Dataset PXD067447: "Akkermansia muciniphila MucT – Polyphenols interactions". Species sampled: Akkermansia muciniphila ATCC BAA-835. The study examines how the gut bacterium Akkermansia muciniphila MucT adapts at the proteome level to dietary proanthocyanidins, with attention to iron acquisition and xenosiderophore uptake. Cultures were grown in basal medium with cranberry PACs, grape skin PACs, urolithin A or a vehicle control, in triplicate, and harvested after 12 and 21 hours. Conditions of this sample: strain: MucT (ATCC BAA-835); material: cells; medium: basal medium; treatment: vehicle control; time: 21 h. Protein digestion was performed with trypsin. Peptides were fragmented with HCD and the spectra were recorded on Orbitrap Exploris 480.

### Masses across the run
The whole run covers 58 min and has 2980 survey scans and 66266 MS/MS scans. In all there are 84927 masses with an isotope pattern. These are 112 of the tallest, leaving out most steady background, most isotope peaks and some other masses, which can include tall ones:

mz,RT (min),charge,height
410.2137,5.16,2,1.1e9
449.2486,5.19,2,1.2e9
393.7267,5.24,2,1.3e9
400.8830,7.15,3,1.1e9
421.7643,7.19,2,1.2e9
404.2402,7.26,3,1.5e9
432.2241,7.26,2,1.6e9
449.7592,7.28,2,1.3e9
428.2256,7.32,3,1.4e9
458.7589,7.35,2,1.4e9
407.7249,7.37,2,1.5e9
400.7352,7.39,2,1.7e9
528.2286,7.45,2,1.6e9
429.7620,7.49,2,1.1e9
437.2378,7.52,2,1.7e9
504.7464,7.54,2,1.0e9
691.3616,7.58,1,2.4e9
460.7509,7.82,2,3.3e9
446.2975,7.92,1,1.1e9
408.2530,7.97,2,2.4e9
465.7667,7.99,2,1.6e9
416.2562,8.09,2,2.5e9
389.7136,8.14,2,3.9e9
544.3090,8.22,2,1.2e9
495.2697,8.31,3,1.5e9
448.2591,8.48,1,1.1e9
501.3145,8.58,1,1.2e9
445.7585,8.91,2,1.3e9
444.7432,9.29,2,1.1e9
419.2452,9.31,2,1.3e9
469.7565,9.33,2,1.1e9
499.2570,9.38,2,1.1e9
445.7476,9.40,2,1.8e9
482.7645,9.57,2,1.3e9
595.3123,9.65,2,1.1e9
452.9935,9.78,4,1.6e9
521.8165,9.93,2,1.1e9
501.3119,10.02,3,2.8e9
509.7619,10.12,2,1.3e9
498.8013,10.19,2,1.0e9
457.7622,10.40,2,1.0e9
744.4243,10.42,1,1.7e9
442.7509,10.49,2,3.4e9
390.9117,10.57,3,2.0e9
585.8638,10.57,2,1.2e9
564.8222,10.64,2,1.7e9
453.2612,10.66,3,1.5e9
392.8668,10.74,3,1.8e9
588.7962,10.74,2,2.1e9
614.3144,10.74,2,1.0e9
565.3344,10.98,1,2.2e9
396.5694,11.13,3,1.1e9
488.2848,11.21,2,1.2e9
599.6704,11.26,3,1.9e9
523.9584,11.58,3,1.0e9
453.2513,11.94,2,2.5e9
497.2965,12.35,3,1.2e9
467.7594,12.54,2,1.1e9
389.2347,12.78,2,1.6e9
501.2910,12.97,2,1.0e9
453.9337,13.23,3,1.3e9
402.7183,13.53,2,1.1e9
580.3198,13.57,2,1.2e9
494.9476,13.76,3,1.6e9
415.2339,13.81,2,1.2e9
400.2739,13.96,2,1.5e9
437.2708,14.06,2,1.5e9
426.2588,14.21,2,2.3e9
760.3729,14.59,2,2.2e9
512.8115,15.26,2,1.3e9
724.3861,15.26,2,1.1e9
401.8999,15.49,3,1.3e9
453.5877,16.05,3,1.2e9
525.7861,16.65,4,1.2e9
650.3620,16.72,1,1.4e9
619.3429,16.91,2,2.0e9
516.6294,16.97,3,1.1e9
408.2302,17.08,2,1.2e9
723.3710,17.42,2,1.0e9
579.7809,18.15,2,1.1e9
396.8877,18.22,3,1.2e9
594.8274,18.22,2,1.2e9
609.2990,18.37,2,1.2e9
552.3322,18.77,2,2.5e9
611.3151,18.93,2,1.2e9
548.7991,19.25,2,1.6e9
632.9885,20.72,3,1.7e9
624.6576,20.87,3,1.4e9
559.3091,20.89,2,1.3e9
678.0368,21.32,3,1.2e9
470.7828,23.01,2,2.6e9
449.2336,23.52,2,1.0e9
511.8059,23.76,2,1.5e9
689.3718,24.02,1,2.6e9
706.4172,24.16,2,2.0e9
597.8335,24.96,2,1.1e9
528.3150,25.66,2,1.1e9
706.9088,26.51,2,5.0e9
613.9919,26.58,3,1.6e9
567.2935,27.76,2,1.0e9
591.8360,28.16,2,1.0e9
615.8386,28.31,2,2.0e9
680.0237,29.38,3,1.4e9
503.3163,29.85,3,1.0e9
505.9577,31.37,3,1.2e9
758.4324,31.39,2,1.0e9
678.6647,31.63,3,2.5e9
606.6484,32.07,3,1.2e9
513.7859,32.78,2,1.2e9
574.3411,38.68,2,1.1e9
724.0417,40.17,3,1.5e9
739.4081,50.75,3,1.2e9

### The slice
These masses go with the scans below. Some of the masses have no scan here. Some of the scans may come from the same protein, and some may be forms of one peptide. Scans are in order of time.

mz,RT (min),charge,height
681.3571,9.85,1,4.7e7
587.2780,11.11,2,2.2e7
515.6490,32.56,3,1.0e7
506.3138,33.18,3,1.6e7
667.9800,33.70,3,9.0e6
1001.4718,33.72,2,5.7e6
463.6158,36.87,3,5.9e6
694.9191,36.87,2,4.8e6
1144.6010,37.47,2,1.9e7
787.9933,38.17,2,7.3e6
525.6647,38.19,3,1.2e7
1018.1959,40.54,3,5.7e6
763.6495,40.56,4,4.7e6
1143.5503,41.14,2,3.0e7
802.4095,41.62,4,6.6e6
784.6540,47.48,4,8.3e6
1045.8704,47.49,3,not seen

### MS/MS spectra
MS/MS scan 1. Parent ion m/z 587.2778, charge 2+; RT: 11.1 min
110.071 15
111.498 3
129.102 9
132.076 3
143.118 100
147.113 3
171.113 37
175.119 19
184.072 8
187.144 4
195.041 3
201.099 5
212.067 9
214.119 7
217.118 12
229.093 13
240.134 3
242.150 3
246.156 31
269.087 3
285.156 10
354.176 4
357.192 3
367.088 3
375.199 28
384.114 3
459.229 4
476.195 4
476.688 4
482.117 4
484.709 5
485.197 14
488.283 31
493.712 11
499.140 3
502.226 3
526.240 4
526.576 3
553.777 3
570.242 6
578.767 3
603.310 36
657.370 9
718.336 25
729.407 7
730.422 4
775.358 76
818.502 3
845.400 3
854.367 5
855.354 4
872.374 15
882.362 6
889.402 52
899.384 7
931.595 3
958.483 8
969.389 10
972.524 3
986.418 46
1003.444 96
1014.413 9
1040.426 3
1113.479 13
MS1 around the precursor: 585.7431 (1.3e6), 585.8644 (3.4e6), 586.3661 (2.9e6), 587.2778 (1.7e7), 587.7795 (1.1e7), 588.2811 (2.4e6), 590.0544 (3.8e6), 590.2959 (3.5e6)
Ranked matches:
1) AVNNGDDLEAR: 99%
Protein: Iron-containing alcohol dehydrogenase (Amuc_1911, B2UNK9)
Interpreted peaks:
143.12	a2
171.11	b2
175.12	y1
201.10	NN-CO internal
214.12	VN internal
229.09	NN internal
246.16	y2
285.16	b3
357.19	y3-H2O
375.20	y3
488.28	y4
493.71	y9-NH3++
502.23	y9++
578.77	precursor-NH3++
603.31	y5
718.34	y6
775.36	y7
872.37	y8-NH3
889.40	y8
986.42	y9-NH3
1003.44	y9

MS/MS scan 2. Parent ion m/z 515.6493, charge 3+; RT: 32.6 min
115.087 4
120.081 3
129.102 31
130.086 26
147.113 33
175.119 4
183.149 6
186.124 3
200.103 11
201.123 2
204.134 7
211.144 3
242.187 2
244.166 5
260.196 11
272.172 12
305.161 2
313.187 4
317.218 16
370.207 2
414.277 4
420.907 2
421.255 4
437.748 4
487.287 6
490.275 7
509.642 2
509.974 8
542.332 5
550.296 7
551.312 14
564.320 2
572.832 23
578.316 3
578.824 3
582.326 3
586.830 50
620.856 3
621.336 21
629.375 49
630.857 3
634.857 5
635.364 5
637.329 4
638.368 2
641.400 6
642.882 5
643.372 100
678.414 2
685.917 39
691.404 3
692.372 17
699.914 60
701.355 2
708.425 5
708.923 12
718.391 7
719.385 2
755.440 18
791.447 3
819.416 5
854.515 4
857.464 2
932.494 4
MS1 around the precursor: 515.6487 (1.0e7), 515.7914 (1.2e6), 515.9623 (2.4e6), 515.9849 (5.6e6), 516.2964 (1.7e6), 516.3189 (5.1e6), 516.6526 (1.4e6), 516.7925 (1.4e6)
Ranked matches:
1) RLGYLDRVQALLK: 99%
Protein: Iron-containing alcohol dehydrogenase (Amuc_1911, B2UNK9)
Interpreted peaks:
129.10	y1-H2O
130.09	y1-NH3
147.11	y1
200.10	QA internal
242.19	y2-H2O
260.20	y2
313.19	QAL internal
414.28	y7++
437.75	b7++
487.29	b8++
490.28	b4
509.64	precursor-H2O+++
509.97	precursor-NH3+++
551.31	b9++
578.32	b10-NH3++
586.83	b10++
629.38	y11-H2O++
634.86	b11-NH3++
635.36	b11-NH3++ M+1
643.37	b11++
685.92	y12-H2O++
691.40	b12-NH3++
699.91	b12++
701.36	b6-NH3
718.39	b6
857.46	b7-NH3

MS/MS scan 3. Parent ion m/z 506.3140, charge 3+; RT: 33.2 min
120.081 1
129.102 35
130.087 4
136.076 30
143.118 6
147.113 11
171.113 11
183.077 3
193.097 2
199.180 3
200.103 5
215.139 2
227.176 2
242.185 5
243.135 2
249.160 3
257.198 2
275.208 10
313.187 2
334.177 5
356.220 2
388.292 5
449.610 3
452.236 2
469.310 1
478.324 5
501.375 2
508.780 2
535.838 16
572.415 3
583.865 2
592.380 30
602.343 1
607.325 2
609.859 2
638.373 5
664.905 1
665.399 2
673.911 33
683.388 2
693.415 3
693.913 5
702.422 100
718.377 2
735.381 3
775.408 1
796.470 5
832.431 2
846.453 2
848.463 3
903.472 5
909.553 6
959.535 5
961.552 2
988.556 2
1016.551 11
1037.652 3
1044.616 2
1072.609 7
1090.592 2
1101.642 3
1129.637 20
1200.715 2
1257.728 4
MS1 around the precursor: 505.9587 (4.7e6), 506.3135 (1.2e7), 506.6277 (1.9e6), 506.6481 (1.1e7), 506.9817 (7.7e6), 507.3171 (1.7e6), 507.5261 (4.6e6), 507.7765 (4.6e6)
Ranked matches:
1) LGYLDRVQALLKK: 99%
Protein: Iron-containing alcohol dehydrogenase (Amuc_1911, B2UNK9)
Interpreted peaks:
129.10	y1-H2O
130.09	y1-NH3
136.08	Y immonium
143.12	a2
147.11	y1
171.11	b2
199.18	LL-CO internal
200.10	QA internal
227.18	LL internal
242.19	LK internal
257.20	y2-H2O
275.21	y2
313.19	QAL internal
334.18	b3
388.29	y3
449.61	y11+++
478.32	y8++
501.38	y4
508.78	b9++
535.84	y9++
572.42	y5
583.87	y10-NH3++
592.38	y10++
664.91	y11-H2O++
665.40	y11-NH3++
673.91	y11++
693.42	y12-H2O++
693.91	y12-NH3++
702.42	y12++
988.56	a9
1016.55	b9
1101.64	a10
1129.64	b10

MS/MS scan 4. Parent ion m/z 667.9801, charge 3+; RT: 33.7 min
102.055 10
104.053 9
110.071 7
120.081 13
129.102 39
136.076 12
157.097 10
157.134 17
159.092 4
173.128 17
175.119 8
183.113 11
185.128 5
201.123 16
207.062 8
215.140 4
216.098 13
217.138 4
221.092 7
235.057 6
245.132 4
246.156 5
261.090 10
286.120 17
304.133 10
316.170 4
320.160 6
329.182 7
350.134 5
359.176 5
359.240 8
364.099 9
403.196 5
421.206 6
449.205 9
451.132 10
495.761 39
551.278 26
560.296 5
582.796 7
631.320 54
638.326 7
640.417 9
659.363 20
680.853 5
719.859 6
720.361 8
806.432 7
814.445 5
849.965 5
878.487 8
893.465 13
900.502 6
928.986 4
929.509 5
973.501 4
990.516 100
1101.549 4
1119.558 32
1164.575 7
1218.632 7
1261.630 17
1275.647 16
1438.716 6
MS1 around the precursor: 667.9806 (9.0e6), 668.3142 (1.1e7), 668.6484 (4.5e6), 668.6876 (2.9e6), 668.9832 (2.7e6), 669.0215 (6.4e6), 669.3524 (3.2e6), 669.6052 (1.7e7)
Ranked matches:
1) LSCMEYGVEPSFYHLAR: 99%
Protein: Glycosyl transferase group 1 (Amuc_0638, B2UPJ8)
Interpreted peaks:
102.06	E immonium
104.05	M immonium
110.07	H immonium
120.08	F immonium
129.10	GV-CO internal
136.08	Y immonium
157.10	GV internal
157.13	LA-CO internal
173.13	a2
175.12	y1
183.11	b2-H2O
185.13	LA internal
201.12	b2
207.06	CM-CO internal
221.09	YG internal
235.06	CM internal
246.16	y2
261.09	ME internal
286.12	b3-H2O
304.13	b3
320.16	YGV internal
350.13	EYG internal
359.24	y3
364.10	CME internal
449.21	EYGV internal
451.13	SCME internal
495.76	y8++
551.28	y9-H2O++
638.33	y11++
659.36	y5
719.86	y12++
720.36	y12++ M+1
806.43	y6
893.47	y7
990.52	y8
1101.55	y9-H2O
1119.56	y9
1218.63	y10
1275.65	y11
1438.72	y12

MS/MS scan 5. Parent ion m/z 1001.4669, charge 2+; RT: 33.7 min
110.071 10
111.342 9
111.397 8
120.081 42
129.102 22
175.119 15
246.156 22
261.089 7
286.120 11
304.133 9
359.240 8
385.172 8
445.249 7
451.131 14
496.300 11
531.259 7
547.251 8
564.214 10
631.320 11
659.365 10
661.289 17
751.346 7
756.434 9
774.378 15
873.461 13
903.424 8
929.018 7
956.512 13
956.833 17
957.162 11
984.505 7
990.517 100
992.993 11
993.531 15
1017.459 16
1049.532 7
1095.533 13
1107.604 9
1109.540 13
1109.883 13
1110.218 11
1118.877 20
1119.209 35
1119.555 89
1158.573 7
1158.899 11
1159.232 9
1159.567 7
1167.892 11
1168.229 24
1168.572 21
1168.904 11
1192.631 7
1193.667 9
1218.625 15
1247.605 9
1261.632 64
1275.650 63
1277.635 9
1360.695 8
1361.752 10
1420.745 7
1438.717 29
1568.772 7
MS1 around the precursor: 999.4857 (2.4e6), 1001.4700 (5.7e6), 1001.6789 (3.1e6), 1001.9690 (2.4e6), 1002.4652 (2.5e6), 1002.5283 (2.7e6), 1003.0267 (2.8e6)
The same neutral mass as scan 4, at another charge and at about the same time. The peaks in common include scan 4's y2, y3, y5, y8, y9, y10, y11 and y12.
Ranked matches:
1) LSCMEYGVEPSFYHLAR: 99%
Protein: Glycosyl transferase group 1 (Amuc_0638, B2UPJ8)
Interpreted peaks:
110.07	H immonium
120.08	F immonium
175.12	y1
246.16	y2
261.09	ME internal
286.12	b3-H2O
304.13	b3
359.24	y3
451.13	SCME internal
496.30	y4
564.21	b5
659.37	y5
990.52	y8
1119.56	y9
1218.63	y10
1275.65	y11
1438.72	y12

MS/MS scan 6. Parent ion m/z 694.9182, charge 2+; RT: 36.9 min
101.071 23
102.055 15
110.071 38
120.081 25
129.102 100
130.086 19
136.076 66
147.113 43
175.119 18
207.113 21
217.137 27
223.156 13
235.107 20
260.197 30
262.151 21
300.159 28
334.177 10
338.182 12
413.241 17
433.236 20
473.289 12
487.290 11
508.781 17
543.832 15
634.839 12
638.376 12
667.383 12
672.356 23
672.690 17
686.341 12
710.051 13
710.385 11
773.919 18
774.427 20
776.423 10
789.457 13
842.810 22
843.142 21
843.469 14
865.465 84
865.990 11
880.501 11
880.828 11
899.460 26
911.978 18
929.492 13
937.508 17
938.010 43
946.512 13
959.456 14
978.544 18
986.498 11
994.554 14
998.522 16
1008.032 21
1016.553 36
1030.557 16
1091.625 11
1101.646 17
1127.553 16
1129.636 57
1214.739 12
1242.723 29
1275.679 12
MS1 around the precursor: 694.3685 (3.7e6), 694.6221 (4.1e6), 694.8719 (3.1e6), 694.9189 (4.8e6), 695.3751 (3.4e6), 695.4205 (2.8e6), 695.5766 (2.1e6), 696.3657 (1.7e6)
Against scan 3, this peptide measures about 128.10 Da lighter. Recurring here: scan 3's b3, b9, b9++, b10 and y1. Shifted by that mass, divided by the ion's charge: scan 3's y3 to 260.20 (y2 here), y12++ to 638.38 (y11++ here).
Ranked matches:
1) LGYLDRVQALLK: 90%
Protein: Iron-containing alcohol dehydrogenase (Amuc_1911, B2UNK9)
Interpreted peaks:
101.07	Q immonium
129.10	y1-H2O
130.09	y1-NH3
136.08	Y immonium
147.11	y1
260.20	y2
334.18	b3
508.78	b9++
638.38	y11++
1016.55	b9
1101.65	a10
1129.64	b10
1242.72	b11

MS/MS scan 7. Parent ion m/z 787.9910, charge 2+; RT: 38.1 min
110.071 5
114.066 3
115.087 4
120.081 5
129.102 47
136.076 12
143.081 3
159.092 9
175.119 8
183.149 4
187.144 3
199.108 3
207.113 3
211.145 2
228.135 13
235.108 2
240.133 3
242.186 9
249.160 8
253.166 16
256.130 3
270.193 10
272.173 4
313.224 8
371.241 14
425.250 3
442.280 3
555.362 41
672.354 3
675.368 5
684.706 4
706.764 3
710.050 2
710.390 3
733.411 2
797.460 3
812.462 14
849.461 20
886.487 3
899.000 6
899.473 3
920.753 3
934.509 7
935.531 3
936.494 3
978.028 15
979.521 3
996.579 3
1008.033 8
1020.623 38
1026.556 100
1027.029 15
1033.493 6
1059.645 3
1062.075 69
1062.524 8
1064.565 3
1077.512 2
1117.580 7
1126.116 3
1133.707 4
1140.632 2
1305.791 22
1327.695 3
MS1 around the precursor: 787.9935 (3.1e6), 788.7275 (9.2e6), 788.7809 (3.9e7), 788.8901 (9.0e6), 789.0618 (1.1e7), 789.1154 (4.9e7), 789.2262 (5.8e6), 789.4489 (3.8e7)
Ranked matches:
1) LRPVLAIAADLPLGR: 90%
Protein: Glycosyl transferase group 1 (Amuc_0638, B2UPJ8)
Interpreted peaks:
175.12	y1
253.17	b2-NH3
270.19	b2
425.25	y4-NH3
442.28	y4
555.36	y5
812.46	y8
996.58	y10
1020.62	b10
1133.71	b11
1305.79	y13
Probably mixed in: IKAPSAVPLRVDFAGGWLDVPR, 3+, precursor 788.78. Ions: b2 242.19, y2 272.17, b3 313.22, y3 371.24, y8 899.47, y10 1117.58

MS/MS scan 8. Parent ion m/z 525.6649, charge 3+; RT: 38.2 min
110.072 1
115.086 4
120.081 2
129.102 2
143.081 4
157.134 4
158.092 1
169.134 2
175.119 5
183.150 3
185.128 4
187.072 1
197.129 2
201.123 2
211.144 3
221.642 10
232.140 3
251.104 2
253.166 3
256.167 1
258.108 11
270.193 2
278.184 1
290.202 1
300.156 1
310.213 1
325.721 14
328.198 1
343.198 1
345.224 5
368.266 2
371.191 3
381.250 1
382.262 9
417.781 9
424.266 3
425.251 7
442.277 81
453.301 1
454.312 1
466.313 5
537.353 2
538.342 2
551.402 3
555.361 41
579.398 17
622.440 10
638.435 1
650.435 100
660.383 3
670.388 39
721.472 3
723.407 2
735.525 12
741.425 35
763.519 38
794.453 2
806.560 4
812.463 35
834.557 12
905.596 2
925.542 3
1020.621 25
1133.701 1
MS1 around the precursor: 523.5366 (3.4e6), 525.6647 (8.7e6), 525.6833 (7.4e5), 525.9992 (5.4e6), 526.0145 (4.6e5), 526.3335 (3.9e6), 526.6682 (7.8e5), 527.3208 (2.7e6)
The same neutral mass as scan 7, in a different charge state and at about the same time. The peaks in common include that scan's b2, b10, b11, y1, y4, y5 and y8.
Ranked matches:
1) LRPVLAIAADLPLGR: 99%
Protein: Glycosyl transferase group 1 (Amuc_0638, B2UPJ8)
Interpreted peaks:
115.09	AA-CO internal
143.08	AA internal
157.13	LA-CO internal
158.09	y1-NH3
169.13	PV-CO internal
175.12	y1
183.15	LP-CO internal
185.13	LA internal
187.07	AD internal
197.13	PV internal
211.14	LP internal
221.64	y4++
232.14	y2
253.17	b2-NH3
256.17	AIA internal
258.11	AAD internal
270.19	b2
278.18	y5++
290.20	b5++
300.16	ADL internal
310.21	PVL internal
325.72	b6++
328.20	y3-NH3
345.22	y3
371.19	IAAD internal
381.25	PVLA internal
382.26	b7++
417.78	b8++
424.27	y4-H2O
425.25	y4-NH3
442.28	y4
453.30	b9++
466.31	b4
551.40	a5
555.36	y5
579.40	b5
622.44	a6
650.44	b6
670.39	y6
735.53	a7
741.43	y7
763.52	b7
794.45	y8-H2O
806.56	a8
812.46	y8
834.56	b8
905.60	b9
925.54	y9
1020.62	b10
1133.70	b11

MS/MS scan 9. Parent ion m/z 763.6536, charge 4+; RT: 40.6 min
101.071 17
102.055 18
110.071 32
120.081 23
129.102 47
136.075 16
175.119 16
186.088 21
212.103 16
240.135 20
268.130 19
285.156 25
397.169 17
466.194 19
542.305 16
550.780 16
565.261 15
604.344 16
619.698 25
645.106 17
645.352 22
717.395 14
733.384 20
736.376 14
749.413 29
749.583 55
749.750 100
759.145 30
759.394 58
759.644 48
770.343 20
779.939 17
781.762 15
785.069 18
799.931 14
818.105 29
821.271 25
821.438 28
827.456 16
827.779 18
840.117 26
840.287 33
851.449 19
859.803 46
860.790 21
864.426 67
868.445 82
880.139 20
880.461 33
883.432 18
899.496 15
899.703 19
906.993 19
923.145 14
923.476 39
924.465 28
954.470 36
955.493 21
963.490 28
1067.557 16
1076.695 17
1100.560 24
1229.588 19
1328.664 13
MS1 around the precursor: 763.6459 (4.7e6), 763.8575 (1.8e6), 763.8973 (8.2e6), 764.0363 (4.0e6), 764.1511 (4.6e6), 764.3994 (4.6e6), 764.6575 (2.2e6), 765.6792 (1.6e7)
Ranked matches:
1) QGVESVVFDKVQPNPVVEHVMEASSLAR: 90%
Protein: Iron-containing alcohol dehydrogenase (Amuc_1911, B2UNK9)
Interpreted peaks:
101.07	a1
102.06	E immonium
110.07	H immonium
120.08	F immonium
175.12	y1
186.09	b2
268.13	b3-NH3
285.16	b3
397.17	b4-NH3
550.78	y10++
604.34	y6
733.38	y7
759.15	precursor-H2O++++
759.39	precursor-NH3++++
759.64	precursor-NH3++++ M+1
785.07	y21+++
818.11	y22+++
864.43	y8
868.45	y16++
880.14	y24+++
923.15	y25+++
923.48	y17-H2O++
963.49	y9
1100.56	y10
1229.59	y11
1328.66	y12

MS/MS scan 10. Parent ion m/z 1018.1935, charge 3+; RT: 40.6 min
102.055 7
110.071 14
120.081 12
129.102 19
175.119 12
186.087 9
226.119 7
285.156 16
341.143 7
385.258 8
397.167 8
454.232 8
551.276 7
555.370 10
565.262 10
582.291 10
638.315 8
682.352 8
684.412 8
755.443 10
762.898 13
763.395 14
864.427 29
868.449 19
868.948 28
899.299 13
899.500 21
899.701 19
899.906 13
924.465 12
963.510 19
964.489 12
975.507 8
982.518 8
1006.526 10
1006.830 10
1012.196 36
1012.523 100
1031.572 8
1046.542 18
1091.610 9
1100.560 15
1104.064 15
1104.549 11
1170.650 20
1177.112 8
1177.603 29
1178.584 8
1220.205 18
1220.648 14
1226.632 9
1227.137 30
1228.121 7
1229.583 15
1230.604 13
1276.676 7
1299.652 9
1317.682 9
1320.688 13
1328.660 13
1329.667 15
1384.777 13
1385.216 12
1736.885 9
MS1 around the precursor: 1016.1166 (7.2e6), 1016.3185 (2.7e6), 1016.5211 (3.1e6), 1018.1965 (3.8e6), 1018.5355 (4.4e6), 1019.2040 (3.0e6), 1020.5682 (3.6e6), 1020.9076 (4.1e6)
Relative to scan 9, this peptide measures about 0.97 Da heavier. Shared peaks include scan 9's b3, y1, y8, y9, y10, y11, y12 and y16++.
Ranked matches:
1) QGVESVVFDKVQ(+0.98)PNPVVEHVMEASSLAR: 70%
2) QGVESVVFDKVQPN(+0.98)PVVEHVMEASSLAR: 25%
The site of the modification is ambiguous.
Protein: Iron-containing alcohol dehydrogenase (Amuc_1911, B2UNK9)
Interpreted peaks under the best match:
102.06	E immonium
110.07	H immonium
120.08	F immonium
175.12	y1
186.09	b2
285.16	b3
397.17	b4-NH3
582.29	b6-H2O
682.35	b7-NH3
762.90	y14++
763.40	y14++ M+1
864.43	y8
868.45	y16++
868.95	y16++ M+1
924.47	y17-NH3++
963.51	y9
975.51	y27+++
982.52	y18++
1012.20	precursor-H2O+++
1012.52	precursor-NH3+++
1046.54	y19++
1100.56	y10
1104.06	y20++
1177.60	y21++
1227.14	y22++
1229.58	y11
1276.68	y23++
1299.65	b12-H2O
1317.68	b12
1328.66	y12
1329.67	y12 M+1

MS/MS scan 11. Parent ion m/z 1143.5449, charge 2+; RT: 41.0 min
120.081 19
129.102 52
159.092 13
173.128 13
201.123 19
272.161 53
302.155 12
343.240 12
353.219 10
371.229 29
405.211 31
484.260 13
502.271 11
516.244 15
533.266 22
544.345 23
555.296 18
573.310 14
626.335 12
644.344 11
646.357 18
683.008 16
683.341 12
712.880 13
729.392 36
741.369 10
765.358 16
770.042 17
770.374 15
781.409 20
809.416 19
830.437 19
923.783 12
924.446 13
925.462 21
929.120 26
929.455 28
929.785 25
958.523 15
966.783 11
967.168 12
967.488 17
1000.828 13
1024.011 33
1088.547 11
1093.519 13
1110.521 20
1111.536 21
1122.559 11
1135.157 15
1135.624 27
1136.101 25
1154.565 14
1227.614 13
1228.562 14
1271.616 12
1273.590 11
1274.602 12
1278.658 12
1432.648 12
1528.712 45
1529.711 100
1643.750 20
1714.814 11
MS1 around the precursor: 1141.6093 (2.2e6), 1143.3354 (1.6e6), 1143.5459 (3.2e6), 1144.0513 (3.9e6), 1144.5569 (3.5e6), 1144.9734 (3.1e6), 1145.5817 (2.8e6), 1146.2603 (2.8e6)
Ranked matches:
1) SIAVMAANPGTYWDYIQGGSGK: 99%
Protein: Iron-containing alcohol dehydrogenase (Amuc_1911, B2UNK9)
Interpreted peaks:
129.10	y1-H2O
159.09	W immonium
173.13	a2
201.12	b2
272.16	b3
302.16	AVM internal
353.22	b4-H2O
371.23	b4
405.21	y5
484.26	b5-H2O
502.27	b5
516.24	y6-NH3
533.27	y6
555.30	b6-H2O
573.31	b6
626.34	b7-H2O
644.34	b7
646.36	y7
741.37	b8-NH3
809.42	y8
924.45	y9
1110.52	y10
1273.59	y11
1274.60	y11 M+1
1528.71	y14

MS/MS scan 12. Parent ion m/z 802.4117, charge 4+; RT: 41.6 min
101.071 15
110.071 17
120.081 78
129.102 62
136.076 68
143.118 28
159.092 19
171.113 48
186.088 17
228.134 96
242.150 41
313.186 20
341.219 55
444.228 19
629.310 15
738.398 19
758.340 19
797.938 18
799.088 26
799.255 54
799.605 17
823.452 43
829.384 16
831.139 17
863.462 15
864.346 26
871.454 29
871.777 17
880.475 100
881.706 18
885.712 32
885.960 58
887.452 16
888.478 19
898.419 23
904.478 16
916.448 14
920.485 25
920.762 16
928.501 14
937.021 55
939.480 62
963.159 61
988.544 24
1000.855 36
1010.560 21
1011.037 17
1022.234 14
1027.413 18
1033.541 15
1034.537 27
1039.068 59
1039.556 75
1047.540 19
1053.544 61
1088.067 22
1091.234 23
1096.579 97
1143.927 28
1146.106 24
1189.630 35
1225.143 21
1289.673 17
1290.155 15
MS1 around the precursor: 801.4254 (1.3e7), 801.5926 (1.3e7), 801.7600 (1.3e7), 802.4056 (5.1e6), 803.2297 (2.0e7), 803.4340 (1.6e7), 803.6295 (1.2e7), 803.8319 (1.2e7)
Ranked matches:
1) VAAAMGQEASVDGFLNGLNSLKEAC(+71.04)GVDKLK: 65%
Protein: Iron-containing alcohol dehydrogenase (Amuc_1911, B2UNK9), if the peptide is right
Interpreted peaks:
101.07	Q immonium
120.08	F immonium
129.10	y1-H2O
143.12	a2
171.11	b2
186.09	GQ internal
228.13	LN internal
242.15	b3
313.19	b4
444.23	b5
629.31	b7
738.40	y13++
758.34	b8
823.45	y15++
829.38	b9
871.45	y16-H2O++
880.48	y16++
887.45	y8-NH3
898.42	b10-H2O
904.48	y8
928.50	y17-NH3++
937.02	y17++
1010.56	y18++
1033.54	y9
1039.07	y19++
1088.07	y20-NH3++
1096.58	y20++
1146.11	y21++
1189.63	y22++
1225.14	y23++
1289.67	y24++

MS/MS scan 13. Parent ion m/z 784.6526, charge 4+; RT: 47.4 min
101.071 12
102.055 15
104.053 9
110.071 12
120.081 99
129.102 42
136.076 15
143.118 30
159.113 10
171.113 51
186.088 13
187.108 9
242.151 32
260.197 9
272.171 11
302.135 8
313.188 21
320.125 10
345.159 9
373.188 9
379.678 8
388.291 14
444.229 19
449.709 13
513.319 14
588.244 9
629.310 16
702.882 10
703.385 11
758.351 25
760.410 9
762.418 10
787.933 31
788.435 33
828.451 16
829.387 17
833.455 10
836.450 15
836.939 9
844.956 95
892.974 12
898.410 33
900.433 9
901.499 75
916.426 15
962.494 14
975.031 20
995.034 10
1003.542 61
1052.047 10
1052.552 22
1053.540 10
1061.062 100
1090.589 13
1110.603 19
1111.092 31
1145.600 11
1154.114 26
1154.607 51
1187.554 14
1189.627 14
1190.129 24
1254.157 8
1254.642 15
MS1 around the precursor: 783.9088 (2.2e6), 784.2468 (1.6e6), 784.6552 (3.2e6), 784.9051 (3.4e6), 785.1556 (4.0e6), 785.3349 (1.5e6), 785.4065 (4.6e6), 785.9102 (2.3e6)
Ranked matches:
1) VAAAMGQEASVDGFLNGLNSLKEACGVDKLK: 99%
Protein: Iron-containing alcohol dehydrogenase (Amuc_1911, B2UNK9)
Interpreted peaks:
101.07	Q immonium
102.06	E immonium
104.05	M immonium
120.08	F immonium
129.10	y1-H2O
143.12	a2
159.11	SV-CO internal
171.11	b2
186.09	GQ internal
187.11	SV internal
242.15	b3
260.20	y2
302.14	SVD internal
313.19	b4
320.13	DGF internal
345.16	AAAM internal
388.29	y3
444.23	b5
629.31	b7
702.88	y13++
703.39	y13++ M+1
758.35	b8
762.42	y7
787.93	y15++
788.44	y15++ M+1
829.39	b9
833.46	y8
836.45	y16-NH3++
844.96	y16++
892.97	y17-NH3++
898.41	b10-H2O
901.50	y17++
916.43	b10
962.49	y9
975.03	y18++
995.03	y19-NH3++
1003.54	y19++
1052.05	y20-H2O++
1052.55	y20-NH3++
1061.06	y20++
1090.59	y10
1110.60	y21++
1145.60	y22-NH3++
1154.11	y22++
1154.61	y22++ M+1
1187.55	b13
1189.63	y23++
1190.13	y23++ M+1
1254.16	y24++

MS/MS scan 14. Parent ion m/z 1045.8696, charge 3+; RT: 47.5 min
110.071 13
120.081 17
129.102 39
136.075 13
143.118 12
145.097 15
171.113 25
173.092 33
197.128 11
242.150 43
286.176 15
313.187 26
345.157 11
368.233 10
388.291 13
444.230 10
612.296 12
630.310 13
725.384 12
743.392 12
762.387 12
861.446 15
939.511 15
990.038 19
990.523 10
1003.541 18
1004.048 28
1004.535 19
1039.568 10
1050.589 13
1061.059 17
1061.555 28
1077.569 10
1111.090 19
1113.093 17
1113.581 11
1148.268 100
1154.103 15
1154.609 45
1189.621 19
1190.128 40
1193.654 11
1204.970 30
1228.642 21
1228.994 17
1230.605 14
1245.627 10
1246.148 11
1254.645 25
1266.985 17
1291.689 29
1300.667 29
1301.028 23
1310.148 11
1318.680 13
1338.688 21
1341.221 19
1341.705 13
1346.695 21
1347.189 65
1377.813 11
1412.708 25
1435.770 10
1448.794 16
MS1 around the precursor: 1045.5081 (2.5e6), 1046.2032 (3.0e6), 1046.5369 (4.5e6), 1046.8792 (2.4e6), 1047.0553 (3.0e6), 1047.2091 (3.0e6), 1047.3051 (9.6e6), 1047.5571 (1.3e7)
The same neutral mass as scan 13, at another charge and at about the same time. The peaks in common include scan 13's b3, b4, b5, y3, y19++, y20++, y22++ and y23++.
Ranked matches:
1) VAAAMGQEASVDGFLNGLNSLKEACGVDKLK: 90%
Protein: Iron-containing alcohol dehydrogenase (Amuc_1911, B2UNK9)
Interpreted peaks:
120.08	F immonium
129.10	y1-H2O
143.12	a2
171.11	b2
242.15	b3
313.19	b4
345.16	AAAM internal
388.29	y3
444.23	b5
1003.54	y19++
1004.05	y19++ M+1
1061.06	y20++
1061.56	y20++ M+1
1154.10	y22++
1189.62	y23++
1190.13	y23++ M+1
1245.63	y24-NH3++
1346.70	y26++
1347.19	y26++ M+1

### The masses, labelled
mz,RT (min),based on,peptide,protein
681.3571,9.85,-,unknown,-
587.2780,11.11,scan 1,AVNNGDDLEAR,Iron-containing alcohol dehydrogenase (B2UNK9)
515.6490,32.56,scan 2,RLGYLDRVQALLK,Iron-containing alcohol dehydrogenase (B2UNK9)
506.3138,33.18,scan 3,LGYLDRVQALLKK,Iron-containing alcohol dehydrogenase (B2UNK9)
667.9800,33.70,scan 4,LSCMEYGVEPSFYHLAR,Glycosyl transferase group 1 (B2UPJ8)
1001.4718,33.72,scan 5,LSCMEYGVEPSFYHLAR,Glycosyl transferase group 1 (B2UPJ8)
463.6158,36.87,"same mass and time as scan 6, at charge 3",LGYLDRVQALLK,Iron-containing alcohol dehydrogenase (B2UNK9)
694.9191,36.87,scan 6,LGYLDRVQALLK,Iron-containing alcohol dehydrogenase (B2UNK9)
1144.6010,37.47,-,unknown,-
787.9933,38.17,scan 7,LRPVLAIAADLPLGR,Glycosyl transferase group 1 (B2UPJ8)
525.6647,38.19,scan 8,LRPVLAIAADLPLGR,Glycosyl transferase group 1 (B2UPJ8)
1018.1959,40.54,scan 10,QGVESVVFDKVQ(+0.98)PNPVVEHVMEASSLAR (site uncertain),Iron-containing alcohol dehydrogenase (B2UNK9)
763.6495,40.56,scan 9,QGVESVVFDKVQPNPVVEHVMEASSLAR,Iron-containing alcohol dehydrogenase (B2UNK9)
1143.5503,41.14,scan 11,SIAVMAANPGTYWDYIQGGSGK,Iron-containing alcohol dehydrogenase (B2UNK9)
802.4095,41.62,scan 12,VAAAMGQEASVDGFLNGLNSLKEAC(+71.04)GVDKLK (uncertain),"Iron-containing alcohol dehydrogenase (B2UNK9), if the peptide is right"
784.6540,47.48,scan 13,VAAAMGQEASVDGFLNGLNSLKEACGVDKLK,Iron-containing alcohol dehydrogenase (B2UNK9)
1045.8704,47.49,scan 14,VAAAMGQEASVDGFLNGLNSLKEACGVDKLK,Iron-containing alcohol dehydrogenase (B2UNK9)

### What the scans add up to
- Scans 1, 2, 3, 6, 9, 10, 11, 13 and 14: 7 peptides of Iron-containing alcohol dehydrogenase (Amuc_1911, B2UNK9). These scans cover residues 44-85, 106-127, 235-245 and 309-339 of its 386 residues. Scan 12 may belong here too.
- Scans 4, 5, 7 and 8: 2 peptides of Glycosyl transferase group 1 (Amuc_0638, B2UPJ8). These scans cover residues 6-20 and 186-202 of its 381 residues.